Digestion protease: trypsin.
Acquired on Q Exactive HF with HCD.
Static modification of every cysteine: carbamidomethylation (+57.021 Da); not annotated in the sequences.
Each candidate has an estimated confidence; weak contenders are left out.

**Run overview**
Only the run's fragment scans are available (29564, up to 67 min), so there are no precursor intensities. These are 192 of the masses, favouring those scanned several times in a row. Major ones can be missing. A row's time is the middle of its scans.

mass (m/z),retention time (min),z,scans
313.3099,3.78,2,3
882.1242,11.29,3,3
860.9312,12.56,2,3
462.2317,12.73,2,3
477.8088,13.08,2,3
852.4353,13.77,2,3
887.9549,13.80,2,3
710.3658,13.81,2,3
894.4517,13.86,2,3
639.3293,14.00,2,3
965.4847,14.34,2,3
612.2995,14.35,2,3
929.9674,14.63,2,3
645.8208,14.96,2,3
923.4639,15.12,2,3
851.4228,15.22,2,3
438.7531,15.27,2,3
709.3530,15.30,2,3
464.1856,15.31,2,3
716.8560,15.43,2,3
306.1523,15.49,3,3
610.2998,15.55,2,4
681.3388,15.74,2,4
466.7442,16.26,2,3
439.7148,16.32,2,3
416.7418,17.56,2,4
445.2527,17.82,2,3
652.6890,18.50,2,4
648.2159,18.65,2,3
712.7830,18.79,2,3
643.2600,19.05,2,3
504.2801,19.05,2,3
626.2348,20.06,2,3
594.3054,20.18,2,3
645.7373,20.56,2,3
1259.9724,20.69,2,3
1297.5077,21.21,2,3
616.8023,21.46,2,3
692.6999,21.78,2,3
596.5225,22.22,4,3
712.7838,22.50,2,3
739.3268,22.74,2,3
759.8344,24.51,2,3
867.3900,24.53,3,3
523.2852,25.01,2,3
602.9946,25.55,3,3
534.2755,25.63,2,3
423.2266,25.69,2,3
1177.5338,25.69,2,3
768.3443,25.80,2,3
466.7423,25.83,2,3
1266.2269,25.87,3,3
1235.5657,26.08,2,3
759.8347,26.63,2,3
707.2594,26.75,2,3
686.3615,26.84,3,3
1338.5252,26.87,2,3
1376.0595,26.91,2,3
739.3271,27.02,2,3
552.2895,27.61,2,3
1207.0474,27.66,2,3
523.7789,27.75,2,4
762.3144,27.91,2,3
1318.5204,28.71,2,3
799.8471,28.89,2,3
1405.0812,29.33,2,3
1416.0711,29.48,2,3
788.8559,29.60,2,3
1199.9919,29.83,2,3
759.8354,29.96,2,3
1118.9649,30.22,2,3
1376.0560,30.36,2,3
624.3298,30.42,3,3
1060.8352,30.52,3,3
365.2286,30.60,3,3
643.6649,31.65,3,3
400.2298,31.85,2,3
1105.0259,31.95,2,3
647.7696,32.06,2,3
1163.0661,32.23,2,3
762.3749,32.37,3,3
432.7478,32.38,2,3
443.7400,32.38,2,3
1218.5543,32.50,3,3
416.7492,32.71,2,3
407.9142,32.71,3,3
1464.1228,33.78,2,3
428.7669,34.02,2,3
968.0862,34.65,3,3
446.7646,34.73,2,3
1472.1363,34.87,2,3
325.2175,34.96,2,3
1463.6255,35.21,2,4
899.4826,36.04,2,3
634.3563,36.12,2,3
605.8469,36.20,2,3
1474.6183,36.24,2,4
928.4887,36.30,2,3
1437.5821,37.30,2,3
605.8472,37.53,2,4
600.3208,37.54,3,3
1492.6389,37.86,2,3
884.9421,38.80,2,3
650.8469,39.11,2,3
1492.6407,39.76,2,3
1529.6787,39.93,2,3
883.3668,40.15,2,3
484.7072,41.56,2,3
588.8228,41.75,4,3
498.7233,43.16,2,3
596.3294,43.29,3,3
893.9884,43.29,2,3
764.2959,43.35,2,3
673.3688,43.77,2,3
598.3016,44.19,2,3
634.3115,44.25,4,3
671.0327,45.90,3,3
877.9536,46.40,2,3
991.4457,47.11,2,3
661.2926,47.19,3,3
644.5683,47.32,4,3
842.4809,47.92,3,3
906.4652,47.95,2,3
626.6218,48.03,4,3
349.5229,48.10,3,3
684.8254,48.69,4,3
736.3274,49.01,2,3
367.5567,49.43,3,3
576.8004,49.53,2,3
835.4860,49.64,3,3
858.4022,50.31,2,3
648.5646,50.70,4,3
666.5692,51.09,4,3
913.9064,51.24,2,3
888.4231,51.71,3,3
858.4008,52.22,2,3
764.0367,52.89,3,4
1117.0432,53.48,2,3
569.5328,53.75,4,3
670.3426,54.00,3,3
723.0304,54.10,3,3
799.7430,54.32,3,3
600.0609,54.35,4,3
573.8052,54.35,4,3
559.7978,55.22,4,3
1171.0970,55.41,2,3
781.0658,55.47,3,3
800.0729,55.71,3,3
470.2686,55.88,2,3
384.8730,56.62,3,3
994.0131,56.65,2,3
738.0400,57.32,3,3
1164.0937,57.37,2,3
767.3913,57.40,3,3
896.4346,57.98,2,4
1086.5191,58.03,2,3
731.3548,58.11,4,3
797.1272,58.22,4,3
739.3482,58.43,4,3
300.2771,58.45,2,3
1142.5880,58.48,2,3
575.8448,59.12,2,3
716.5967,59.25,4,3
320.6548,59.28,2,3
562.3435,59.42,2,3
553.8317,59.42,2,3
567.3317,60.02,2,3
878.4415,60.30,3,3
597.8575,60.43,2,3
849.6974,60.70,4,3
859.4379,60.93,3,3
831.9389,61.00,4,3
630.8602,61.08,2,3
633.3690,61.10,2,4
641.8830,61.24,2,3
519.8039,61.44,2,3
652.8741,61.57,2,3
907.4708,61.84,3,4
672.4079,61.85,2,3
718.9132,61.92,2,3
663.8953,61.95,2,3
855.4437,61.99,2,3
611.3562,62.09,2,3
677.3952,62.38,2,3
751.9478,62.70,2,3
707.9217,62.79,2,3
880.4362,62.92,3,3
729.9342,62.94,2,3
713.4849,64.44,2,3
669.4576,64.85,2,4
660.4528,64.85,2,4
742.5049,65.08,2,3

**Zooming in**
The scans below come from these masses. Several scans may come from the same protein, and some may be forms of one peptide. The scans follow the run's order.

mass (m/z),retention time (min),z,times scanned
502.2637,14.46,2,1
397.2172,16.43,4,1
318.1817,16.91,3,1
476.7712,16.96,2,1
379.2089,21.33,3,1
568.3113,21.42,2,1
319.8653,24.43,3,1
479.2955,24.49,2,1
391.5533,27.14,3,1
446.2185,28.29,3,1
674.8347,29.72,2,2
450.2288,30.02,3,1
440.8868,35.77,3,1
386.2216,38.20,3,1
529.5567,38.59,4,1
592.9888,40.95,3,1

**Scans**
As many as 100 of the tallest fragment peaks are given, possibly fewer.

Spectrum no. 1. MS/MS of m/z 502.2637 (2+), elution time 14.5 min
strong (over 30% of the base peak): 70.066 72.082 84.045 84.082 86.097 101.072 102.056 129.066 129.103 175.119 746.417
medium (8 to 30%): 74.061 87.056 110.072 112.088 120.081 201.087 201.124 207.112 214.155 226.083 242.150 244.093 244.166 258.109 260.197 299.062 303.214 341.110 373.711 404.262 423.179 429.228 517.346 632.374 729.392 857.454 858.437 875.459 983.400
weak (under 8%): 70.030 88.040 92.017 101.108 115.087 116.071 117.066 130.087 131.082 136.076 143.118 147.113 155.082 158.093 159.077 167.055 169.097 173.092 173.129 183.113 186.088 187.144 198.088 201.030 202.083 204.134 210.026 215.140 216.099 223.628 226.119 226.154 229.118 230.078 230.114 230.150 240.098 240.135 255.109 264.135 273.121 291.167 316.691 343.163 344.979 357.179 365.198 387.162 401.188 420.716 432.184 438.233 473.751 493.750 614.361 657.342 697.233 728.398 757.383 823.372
Fragment matches: 74.061: immonium T, 84.045: immonium E-H2O, 84.082: immonium K-NH3, 86.097: immonium L/I, 87.056: immonium N, 88.040: immonium D, 101.072: a2, 101.108: immonium K, 102.056: immonium E, 112.088: immonium R-NH3, 129.066: b2, 158.093: y1-NH3, 173.092: int AE-CO, 175.119: y1, 187.144: int LT-CO, 201.087: int AE, 201.124: int DL-CO, 202.083: int ND-CO, 215.140: int LT, 216.099: int EN-CO, 226.083: int EN-H2O, 229.118: int DL, 230.078: int ND, 230.114: a3, 230.150: int TK, 240.098: b3-H2O, 244.093: int EN, 258.109: b3, 303.214: y2, 316.691: y5²⁺, 343.163: int NDL, 365.198: y6-NH3²⁺, 373.711: y6²⁺, 404.262: y3, 429.228: y7-H2O²⁺, 438.233: y7²⁺, 473.751: y8²⁺, 493.750: precursor-NH3²⁺, 517.346: y4, 614.361: y5-H2O, 632.374: y5, 729.392: y6-NH3, 746.417: y6, 857.454: y7-H2O, 858.437: y7-NH3, 875.459: y7
Possible peptides: {"GAENDLTKR": 0.99}

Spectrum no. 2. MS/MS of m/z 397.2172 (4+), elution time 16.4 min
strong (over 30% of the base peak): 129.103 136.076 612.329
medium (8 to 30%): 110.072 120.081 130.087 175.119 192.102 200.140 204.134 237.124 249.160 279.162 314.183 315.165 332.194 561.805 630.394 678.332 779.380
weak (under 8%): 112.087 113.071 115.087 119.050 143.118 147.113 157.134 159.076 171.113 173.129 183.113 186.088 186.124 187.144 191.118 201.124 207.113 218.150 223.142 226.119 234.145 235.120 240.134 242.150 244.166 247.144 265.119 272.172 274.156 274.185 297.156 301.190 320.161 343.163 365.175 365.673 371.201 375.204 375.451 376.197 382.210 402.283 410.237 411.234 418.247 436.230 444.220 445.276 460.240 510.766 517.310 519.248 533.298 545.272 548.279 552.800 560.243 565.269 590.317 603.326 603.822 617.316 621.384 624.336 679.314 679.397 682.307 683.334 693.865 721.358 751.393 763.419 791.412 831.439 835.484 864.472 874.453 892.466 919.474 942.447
Fragment matches: 110.072: immonium H, 112.087: immonium R-NH3, 129.103: y1-H2O, 130.087: y1-NH3, 136.076: immonium Y, 147.113: y1, 183.113: b2-NH3, 186.124: y2-H2O, 200.140: b2, 204.134: y2, 223.142: y4²⁺, 314.183: y3-H2O, 315.165: y3-NH3, 332.194: y3, 418.247: y7²⁺, 436.230: int HLQG, 444.220: int GTER, 445.276: y4, 533.298: y9²⁺, 552.800: y10-H2O²⁺, 561.805: y10²⁺, 603.326: y11-H2O²⁺, 603.822: y11-NH3²⁺, 612.329: y11²⁺, 679.397: y6, 693.865: y12²⁺, 835.484: y7
Possible peptides: {"AKYTGTERPHLQGK": 0.99}

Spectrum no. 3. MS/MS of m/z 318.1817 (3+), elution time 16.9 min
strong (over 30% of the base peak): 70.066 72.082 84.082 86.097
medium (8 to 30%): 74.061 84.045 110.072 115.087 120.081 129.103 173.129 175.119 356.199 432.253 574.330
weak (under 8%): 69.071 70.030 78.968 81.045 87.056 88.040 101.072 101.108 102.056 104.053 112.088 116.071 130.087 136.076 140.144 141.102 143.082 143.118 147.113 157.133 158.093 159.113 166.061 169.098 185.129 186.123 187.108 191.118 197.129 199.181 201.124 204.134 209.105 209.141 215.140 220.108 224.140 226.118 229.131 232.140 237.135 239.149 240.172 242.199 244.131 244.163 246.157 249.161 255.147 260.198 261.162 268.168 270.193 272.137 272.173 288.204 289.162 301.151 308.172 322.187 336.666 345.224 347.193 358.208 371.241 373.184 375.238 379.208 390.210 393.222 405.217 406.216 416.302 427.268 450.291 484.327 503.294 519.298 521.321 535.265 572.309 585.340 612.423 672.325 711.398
Fragment matches: 72.082: immonium V, 74.061: immonium T, 86.097: immonium L/I, 110.072: immonium H, 112.088: immonium R-NH3, 115.087: a2, 143.082: b2, 157.133: int AL-CO, 158.093: y1-NH3, 175.119: y1, 185.129: int AL, 197.129: int LT-H2O, 209.105: int HA, 209.141: int VH-CO, 215.140: int LT, 224.140: b3-H2O, 232.140: y2, 237.135: int VH, 272.137: y3-NH3, 289.162: y3, 308.172: int AVH, 322.187: int HAL, 347.193: y7-H2O²⁺, 356.199: y7²⁺, 373.184: y4-NH3, 379.208: b4, 390.210: y4, 503.294: y5, 574.330: y6
Possible peptides: {"AAVHALTGGR": 0.99}

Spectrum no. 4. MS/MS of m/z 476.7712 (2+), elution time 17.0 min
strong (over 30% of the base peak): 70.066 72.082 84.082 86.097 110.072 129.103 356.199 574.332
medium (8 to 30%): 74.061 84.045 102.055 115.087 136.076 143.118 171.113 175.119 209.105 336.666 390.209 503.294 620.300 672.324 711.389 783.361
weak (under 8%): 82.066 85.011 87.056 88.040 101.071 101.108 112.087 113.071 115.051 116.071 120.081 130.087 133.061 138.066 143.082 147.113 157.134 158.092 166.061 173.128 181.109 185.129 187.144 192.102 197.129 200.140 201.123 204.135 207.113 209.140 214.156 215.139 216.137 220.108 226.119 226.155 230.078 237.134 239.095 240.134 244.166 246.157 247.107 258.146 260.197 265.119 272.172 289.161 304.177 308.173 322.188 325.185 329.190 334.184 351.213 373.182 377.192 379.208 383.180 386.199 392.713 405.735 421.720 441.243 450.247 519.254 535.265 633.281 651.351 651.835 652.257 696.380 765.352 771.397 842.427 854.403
The same neutral mass as scan 3, at another charge and at about the same time. The peaks in common include scan 3's b2, b4, y1, y3, y4, y5, y6 and y7²⁺.
Fragment matches: 72.082: immonium V, 74.061: immonium T, 86.097: immonium L/I, 87.056: int GG-CO, 110.072: immonium H, 112.087: immonium R-NH3, 115.051: int GG, 115.087: a2, 143.082: b2, 143.118: int AV-CO, 157.134: int AL-CO, 158.092: y1-NH3, 171.113: int AV, 175.119: y1, 181.109: int HA-CO, 185.129: int AL, 187.144: int LT-CO, 197.129: int LT-H2O, 209.105: int HA, 209.140: int VH-CO, 214.156: a3, 215.139: int LT, 237.134: int VH, 289.161: y3, 308.173: int AVH, 322.188: int HAL, 351.213: a4, 356.199: y7²⁺, 373.182: y4-NH3, 379.208: b4, 390.209: y4, 405.735: y8²⁺, 450.247: b5, 503.294: y5, 574.332: y6, 711.389: y7
Possible peptides: {"AAVHALTGGR": 0.99}

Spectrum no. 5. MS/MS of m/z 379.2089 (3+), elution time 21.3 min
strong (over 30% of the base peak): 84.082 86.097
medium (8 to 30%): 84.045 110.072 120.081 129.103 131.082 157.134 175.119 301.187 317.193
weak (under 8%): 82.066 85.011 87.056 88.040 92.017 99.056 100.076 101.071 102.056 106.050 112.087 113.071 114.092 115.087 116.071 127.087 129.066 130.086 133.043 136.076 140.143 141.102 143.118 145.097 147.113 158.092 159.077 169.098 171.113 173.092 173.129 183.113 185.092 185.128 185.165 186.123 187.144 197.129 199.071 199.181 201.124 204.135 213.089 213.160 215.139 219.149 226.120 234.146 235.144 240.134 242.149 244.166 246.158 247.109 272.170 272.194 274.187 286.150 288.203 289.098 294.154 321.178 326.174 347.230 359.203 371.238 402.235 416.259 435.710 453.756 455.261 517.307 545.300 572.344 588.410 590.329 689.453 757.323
Fragment matches: 84.082: immonium K-NH3, 86.097: immonium L/I, 129.103: y1-H2O, 130.086: y1-NH3, 131.082: a2, 133.043: immonium C(cam), 147.113: y1, 159.077: b2, 234.146: y2, 289.098: int AGC, 347.230: y3, 453.756: y8²⁺, 588.410: y5, 689.453: y6
Possible peptides: {"SAAGCTIKLSK": 0.99}

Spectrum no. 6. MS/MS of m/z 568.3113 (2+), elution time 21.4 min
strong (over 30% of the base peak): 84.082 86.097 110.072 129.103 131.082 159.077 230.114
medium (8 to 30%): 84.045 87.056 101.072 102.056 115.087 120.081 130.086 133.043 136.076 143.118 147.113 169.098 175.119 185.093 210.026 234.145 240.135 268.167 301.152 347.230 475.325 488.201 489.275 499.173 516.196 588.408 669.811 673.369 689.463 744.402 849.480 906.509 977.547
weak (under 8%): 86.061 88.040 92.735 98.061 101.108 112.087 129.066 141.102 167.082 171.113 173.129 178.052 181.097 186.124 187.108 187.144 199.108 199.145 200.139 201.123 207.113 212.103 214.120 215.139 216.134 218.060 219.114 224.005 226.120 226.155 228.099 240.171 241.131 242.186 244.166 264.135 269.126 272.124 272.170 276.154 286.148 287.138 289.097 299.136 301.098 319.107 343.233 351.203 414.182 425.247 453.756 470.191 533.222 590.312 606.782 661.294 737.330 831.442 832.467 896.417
Same neutral mass as scan 5, at another charge and at about the same time. Recurring here: that scan's b2, y1, y2, y3, y5, y6 and y8²⁺.
Fragment matches: 84.082: immonium K-NH3, 86.097: immonium L/I, 101.108: immonium K, 129.103: y1-H2O, 130.086: y1-NH3, 131.082: a2, 133.043: immonium C(cam), 147.113: y1, 159.077: b2, 212.103: b3-H2O, 216.134: y2-H2O, 230.114: b3, 234.145: y2, 269.126: b4-H2O, 287.138: b4, 289.097: int AGC, 301.098: int GCT-H2O, 319.107: int GCT, 343.233: int TIK, 347.230: y3, 425.247: y7²⁺, 453.756: y8²⁺, 475.325: y4, 489.275: y9²⁺, 588.408: y5, 661.294: b7, 689.463: y6, 832.467: y7-NH3, 849.480: y7, 906.509: y8, 977.547: y9
Possible peptides: {"SAAGCTIKLSK": 0.99}

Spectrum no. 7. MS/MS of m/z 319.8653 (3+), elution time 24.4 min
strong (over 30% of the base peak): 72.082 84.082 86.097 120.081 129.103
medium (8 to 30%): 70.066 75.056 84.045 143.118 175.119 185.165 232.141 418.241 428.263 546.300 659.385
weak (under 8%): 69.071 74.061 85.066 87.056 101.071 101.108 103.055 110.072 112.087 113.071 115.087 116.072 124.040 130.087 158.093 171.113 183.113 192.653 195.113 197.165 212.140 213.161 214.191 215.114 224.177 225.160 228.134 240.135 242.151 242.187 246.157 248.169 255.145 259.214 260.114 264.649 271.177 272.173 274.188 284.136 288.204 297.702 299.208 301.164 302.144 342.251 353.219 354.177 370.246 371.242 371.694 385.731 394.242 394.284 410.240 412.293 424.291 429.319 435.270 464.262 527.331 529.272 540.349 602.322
Fragment matches: 72.082: immonium V, 84.045: immonium Q-NH3, 84.082: immonium K-NH3, 86.097: immonium L/I, 101.071: immonium Q, 101.108: immonium K, 112.087: immonium R-NH3, 143.118: a2, 158.093: y1-NH3, 171.113: b2, 175.119: y1, 214.191: int IK-CO, 215.114: y2-NH3, 228.134: int QV, 232.141: y2, 242.151: int IQ, 242.187: int IK, 264.649: y5-H2O²⁺, 299.208: b3, 301.164: y3-H2O, 302.144: y3-NH3, 370.246: int KIQ, 385.731: y7-NH3²⁺, 394.242: y7²⁺, 394.284: b4-H2O, 412.293: b4, 418.241: y4, 529.272: y5-NH3, 540.349: b5, 546.300: y5, 659.385: y6
Possible peptides: {"GIKIQVSGR": 0.99}

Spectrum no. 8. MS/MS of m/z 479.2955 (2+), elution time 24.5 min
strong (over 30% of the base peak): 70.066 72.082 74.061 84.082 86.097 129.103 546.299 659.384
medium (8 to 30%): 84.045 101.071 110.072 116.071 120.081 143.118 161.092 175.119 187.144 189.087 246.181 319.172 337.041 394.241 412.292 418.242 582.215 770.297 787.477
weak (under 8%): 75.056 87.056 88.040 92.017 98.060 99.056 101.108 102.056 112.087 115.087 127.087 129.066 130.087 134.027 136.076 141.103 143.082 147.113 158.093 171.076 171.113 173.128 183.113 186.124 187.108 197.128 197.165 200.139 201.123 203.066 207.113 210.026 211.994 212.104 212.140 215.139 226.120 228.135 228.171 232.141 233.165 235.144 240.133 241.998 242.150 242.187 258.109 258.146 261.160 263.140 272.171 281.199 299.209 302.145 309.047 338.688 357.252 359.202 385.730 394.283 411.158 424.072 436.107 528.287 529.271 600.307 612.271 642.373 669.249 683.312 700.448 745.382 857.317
Same neutral mass as scan 7, at another charge and at about the same time. Shared peaks include scan 7's b3, b4, y1, y2, y4, y5, y6 and y7²⁺.
Fragment matches: 72.082: immonium V, 84.045: immonium Q-NH3, 84.082: immonium K-NH3, 86.097: immonium L/I, 101.071: immonium Q, 101.108: immonium K, 112.087: immonium R-NH3, 143.118: a2, 158.093: y1-NH3, 171.113: b2, 175.119: y1, 232.141: y2, 281.199: b3-H2O, 299.209: b3, 302.145: y3-NH3, 319.172: y3, 385.730: y7-NH3²⁺, 394.241: y7²⁺, 394.283: b4-H2O, 412.292: b4, 418.242: y4, 528.287: y5-H2O, 529.271: y5-NH3, 546.299: y5, 659.384: y6, 787.477: y7
Possible peptides: {"GIKIQVSGR": 0.99}

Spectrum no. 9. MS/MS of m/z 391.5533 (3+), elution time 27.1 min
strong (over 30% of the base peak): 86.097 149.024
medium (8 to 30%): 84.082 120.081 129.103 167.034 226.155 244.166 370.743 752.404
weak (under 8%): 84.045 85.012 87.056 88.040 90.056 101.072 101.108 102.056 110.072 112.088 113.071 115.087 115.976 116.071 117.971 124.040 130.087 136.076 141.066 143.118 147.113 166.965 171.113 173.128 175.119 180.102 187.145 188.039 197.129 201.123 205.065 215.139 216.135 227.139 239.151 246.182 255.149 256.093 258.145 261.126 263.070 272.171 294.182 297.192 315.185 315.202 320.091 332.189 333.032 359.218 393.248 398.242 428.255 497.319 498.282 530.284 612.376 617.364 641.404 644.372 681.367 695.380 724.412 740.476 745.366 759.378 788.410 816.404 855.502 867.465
Fragment matches: 84.082: immonium K-NH3, 86.097: immonium L/I, 88.040: immonium D, 101.108: immonium K, 112.088: immonium R-NH3, 129.103: y1-H2O, 130.087: y1-NH3, 143.118: a2, 147.113: y1, 171.113: b2, 226.155: y2-H2O, 227.139: y2-NH3, 244.166: y2, 297.192: y3-H2O, 315.202: y3, 320.091: int GM(+15.99)D, 370.743: y7²⁺, 428.255: y8²⁺, 498.282: y10-CH4SO²⁺, 530.284: y10²⁺, 641.404: y6, 740.476: y7, 855.502: y8
Possible peptides: {"LGM(+15.99)DVRIGAPK": 0.99}

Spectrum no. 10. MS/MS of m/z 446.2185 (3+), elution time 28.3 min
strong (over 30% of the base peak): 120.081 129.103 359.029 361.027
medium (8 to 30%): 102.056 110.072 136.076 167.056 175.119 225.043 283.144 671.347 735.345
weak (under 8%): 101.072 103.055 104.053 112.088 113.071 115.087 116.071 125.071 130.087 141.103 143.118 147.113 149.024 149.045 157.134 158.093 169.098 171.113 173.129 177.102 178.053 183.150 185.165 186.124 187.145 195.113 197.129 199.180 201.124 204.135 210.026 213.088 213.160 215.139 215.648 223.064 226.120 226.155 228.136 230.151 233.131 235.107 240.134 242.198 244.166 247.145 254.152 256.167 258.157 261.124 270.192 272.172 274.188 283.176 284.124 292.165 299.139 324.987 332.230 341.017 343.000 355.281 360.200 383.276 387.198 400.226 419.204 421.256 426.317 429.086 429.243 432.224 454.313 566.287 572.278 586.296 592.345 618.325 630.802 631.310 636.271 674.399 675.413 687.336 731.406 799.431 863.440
Fragment matches: 101.072: immonium Q, 102.056: immonium E, 104.053: immonium M, 112.088: immonium R-NH3, 120.081: immonium F, 136.076: immonium Y, 158.093: y1-NH3, 175.119: y1, 283.144: a2, 360.200: y3, 400.226: y7-CH4SO²⁺, 432.224: y7²⁺, 572.278: y5-CH4SO, 636.271: y5, 671.347: y6-CH4SO, 735.345: y6, 863.440: y7
Possible peptides: {"FYYKVM(+15.99)EGQR": 0.90}

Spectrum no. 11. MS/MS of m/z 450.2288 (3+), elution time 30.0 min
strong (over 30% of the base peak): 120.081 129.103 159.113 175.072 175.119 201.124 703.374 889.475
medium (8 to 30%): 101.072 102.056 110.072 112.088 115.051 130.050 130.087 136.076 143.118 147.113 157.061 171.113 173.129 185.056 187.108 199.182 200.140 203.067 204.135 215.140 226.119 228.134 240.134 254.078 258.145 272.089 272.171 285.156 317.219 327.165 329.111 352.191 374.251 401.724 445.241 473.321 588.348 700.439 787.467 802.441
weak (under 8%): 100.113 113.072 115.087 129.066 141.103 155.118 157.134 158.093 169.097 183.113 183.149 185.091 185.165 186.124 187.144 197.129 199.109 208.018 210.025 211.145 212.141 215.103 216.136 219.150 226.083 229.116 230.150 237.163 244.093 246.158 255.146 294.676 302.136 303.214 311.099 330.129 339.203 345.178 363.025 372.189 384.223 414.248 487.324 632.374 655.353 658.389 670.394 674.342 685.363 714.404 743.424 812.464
Fragment matches: 112.088: immonium R-NH3, 158.093: y1-NH3, 175.072: a2, 175.119: y1, 185.056: b2-H2O, 203.067: b2, 237.163: y4²⁺, 240.134: int SGI-H2O, 258.145: int SGI, 272.089: b3-H2O, 294.676: y5²⁺, 302.136: int SVD, 303.214: y2, 329.111: b4-H2O, 330.129: int VDD, 345.178: int SSGI, 352.191: y6²⁺, 374.251: y3, 401.724: y7²⁺, 445.241: y8²⁺, 473.321: y4, 588.348: y5, 685.363: y6-H2O, 703.374: y6, 802.441: y7, 889.475: y8
Possible peptides: {"DSSGISVDDVAKR": 0.99}

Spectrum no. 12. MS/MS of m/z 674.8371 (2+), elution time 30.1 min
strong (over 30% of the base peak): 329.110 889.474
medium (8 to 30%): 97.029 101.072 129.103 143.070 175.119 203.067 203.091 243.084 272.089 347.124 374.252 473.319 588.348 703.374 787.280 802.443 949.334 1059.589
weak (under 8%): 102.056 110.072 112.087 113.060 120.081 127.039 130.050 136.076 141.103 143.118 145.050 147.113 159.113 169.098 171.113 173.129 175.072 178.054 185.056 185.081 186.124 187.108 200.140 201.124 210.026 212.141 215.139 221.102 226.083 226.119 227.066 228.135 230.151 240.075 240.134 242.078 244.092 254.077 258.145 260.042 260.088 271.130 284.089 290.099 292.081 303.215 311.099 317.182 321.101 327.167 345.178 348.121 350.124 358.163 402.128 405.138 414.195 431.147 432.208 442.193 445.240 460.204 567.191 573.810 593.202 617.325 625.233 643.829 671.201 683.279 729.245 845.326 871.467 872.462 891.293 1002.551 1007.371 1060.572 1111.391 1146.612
Same neutral mass as scan 11, in a different charge state and at about the same time. The peaks in common include scan 11's y2, y3, y4, y5, y6, y7, y8 and y8²⁺.
Fragment matches: 112.087: immonium R-NH3, 143.118: int GI-CO, 159.113: int SV-CO, 169.098: int SV-H2O, 171.113: int GI, 173.129: int IS-CO, 175.072: a2, 175.119: y1, 185.056: b2-H2O, 187.108: int SV, 200.140: int AK, 201.124: int IS, 203.067: b2, 240.134: int SGI-H2O, 258.145: int SGI, 272.089: b3-H2O, 290.099: b3, 303.215: y2, 329.110: b4-H2O, 345.178: int SSGI, 347.124: b4, 374.252: y3, 432.208: a5, 442.193: b5-H2O, 445.240: y8²⁺, 460.204: b5, 473.319: y4, 573.810: y11²⁺, 588.348: y5, 617.325: y12²⁺, 703.374: y6, 802.443: y7, 871.467: y8-H2O, 889.474: y8, 1002.551: y9, 1059.589: y10, 1146.612: y11
Possible peptides: {"DSSGISVDDVAKR": 0.99}

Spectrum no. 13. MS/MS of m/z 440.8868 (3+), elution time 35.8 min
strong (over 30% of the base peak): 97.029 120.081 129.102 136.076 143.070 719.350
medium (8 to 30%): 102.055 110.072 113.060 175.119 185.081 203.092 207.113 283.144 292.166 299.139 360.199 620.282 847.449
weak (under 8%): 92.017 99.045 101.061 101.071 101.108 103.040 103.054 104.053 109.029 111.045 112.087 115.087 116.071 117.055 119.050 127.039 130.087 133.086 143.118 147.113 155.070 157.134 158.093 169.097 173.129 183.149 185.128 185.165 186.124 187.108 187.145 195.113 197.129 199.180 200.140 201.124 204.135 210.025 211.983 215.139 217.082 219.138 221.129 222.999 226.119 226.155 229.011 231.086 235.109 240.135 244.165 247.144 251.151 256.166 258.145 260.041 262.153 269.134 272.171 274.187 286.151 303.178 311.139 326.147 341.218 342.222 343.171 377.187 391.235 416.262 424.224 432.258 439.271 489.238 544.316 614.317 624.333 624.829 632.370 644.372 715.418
Compared with scan 10, this peptide measures about 16.00 Da lighter. Recurring here: that scan's y1 and y3. Moved by the same mass, divided by the ion's charge: that scan's y5 to 620.282, y6 to 719.350, y7 to 847.449, y7²⁺ to 424.224.
Fragment matches: 101.071: immonium Q, 101.108: immonium K, 102.055: immonium E, 104.053: immonium M, 112.087: immonium R-NH3, 120.081: immonium F, 136.076: immonium Y, 158.093: y1-NH3, 175.119: y1, 283.144: a2, 286.151: y2-NH3, 303.178: y2, 311.139: b2, 343.171: y3-NH3, 360.199: y3, 391.235: int YKV, 424.224: y7²⁺, 489.238: y4, 620.282: y5, 719.350: y6, 847.449: y7
Possible peptides: {"FYYKVMEGQR": 0.99}

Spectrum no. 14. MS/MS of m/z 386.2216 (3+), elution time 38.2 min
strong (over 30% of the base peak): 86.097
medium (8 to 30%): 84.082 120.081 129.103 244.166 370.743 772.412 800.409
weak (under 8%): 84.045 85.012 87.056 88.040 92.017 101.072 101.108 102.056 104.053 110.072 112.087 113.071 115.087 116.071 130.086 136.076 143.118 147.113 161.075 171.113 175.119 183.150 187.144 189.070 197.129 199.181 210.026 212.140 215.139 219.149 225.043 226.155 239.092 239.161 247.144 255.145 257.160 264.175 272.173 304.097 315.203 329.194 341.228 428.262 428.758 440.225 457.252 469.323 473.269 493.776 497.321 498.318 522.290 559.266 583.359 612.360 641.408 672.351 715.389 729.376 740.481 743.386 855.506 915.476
Against scan 9, this peptide measures about 16.00 Da lighter. Recurring here: scan 9's y1, y2, y3, y6, y7, y7²⁺, y8 and y8²⁺. Shifted by that mass, divided by the ion's charge: that scan's y10²⁺ to 522.290.
Fragment matches: 84.082: immonium K-NH3, 86.097: immonium L/I, 88.040: immonium D, 101.108: immonium K, 104.053: immonium M, 112.087: immonium R-NH3, 129.103: y1-H2O, 130.086: y1-NH3, 143.118: a2, 147.113: y1, 161.075: int GM-CO, 171.113: b2, 189.070: int GM, 226.155: y2-H2O, 244.166: y2, 304.097: int GMD, 315.203: y3, 370.743: y7²⁺, 428.262: y8²⁺, 457.252: b9²⁺, 493.776: y9²⁺, 522.290: y10²⁺, 641.408: y6, 672.351: b6, 740.481: y7, 855.506: y8
Possible peptides: {"LGMDVRIGAPK": 0.99}

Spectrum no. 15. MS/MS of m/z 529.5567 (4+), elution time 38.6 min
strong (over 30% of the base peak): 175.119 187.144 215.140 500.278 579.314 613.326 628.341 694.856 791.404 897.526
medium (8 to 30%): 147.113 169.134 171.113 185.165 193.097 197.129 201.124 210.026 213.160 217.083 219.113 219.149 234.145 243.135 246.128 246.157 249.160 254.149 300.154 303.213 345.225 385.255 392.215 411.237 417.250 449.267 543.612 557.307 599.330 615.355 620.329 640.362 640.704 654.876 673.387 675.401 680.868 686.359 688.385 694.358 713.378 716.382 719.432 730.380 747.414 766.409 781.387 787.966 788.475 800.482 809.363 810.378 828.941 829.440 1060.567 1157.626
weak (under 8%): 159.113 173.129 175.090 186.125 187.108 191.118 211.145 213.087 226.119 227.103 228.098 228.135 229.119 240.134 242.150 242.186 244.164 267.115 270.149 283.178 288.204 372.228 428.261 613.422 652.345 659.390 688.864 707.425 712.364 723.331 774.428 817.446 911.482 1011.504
Fragment matches: 169.134: a2, 175.119: y1, 197.129: b2, 246.157: y2, 254.149: b3, 372.228: y7²⁺, 449.267: y9²⁺, 615.355: y6, 640.362: y19³⁺, 673.387: y20³⁺, 719.432: y14²⁺, 787.966: y15²⁺, 800.482: y8, 897.526: y9
Possible peptides: {"PVGSTVHGIELKPGKGAQIAR": 0.99}

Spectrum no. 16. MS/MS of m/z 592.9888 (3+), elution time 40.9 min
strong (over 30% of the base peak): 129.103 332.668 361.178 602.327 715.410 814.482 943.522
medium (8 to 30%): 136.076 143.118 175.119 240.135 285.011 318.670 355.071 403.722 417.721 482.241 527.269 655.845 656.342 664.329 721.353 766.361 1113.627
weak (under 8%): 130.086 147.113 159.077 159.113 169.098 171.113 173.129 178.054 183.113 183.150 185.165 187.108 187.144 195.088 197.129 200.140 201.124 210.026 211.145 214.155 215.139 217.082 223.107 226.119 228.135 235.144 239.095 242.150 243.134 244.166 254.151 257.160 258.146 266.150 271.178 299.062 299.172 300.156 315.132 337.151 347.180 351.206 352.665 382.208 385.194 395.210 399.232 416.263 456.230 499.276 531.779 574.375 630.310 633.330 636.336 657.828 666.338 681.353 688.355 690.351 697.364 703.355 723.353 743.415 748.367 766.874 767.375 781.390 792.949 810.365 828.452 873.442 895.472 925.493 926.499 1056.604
Fragment matches: 143.118: int GI-CO, 171.113: int GI, 175.119: y1, 195.088: int HG, 214.155: int QL-CO, 215.139: int IE-CO, 242.150: int QL, 243.134: int IE, 271.178: y2-NH3, 300.156: int GIE, 315.132: int GEQ, 332.668: b6²⁺, 352.665: b7-NH3²⁺, 361.178: b7²⁺, 385.194: b3, 399.232: y3-NH3, 416.263: y3, 417.721: b8²⁺, 456.230: b4, 482.241: b9²⁺, 499.276: a5, 527.269: b5, 531.779: b10²⁺, 602.327: y5, 636.336: a6, 664.329: b6, 681.353: b13²⁺, 715.410: y6, 721.353: b7, 814.482: y7, 926.499: y8-NH3, 943.522: y8, 1056.604: y9, 1113.627: y10
Possible peptides: {"RNNAAHGIEVIGEQLR": 0.99}

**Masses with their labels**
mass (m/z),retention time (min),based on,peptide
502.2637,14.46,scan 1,GAENDLTKR
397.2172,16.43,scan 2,AKYTGTERPHLQGK
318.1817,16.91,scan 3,AAVHALTGGR
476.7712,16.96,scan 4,AAVHALTGGR
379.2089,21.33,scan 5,SAAGCTIKLSK
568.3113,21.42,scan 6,SAAGCTIKLSK
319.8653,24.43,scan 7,GIKIQVSGR
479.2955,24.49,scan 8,GIKIQVSGR
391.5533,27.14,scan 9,LGM(+15.99)DVRIGAPK
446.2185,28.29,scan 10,FYYKVM(+15.99)EGQR
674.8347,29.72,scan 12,DSSGISVDDVAKR
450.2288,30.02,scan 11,DSSGISVDDVAKR
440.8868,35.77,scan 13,FYYKVMEGQR
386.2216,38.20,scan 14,LGMDVRIGAPK
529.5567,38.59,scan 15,PVGSTVHGIELKPGKGAQIAR
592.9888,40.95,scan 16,RNNAAHGIEVIGEQLR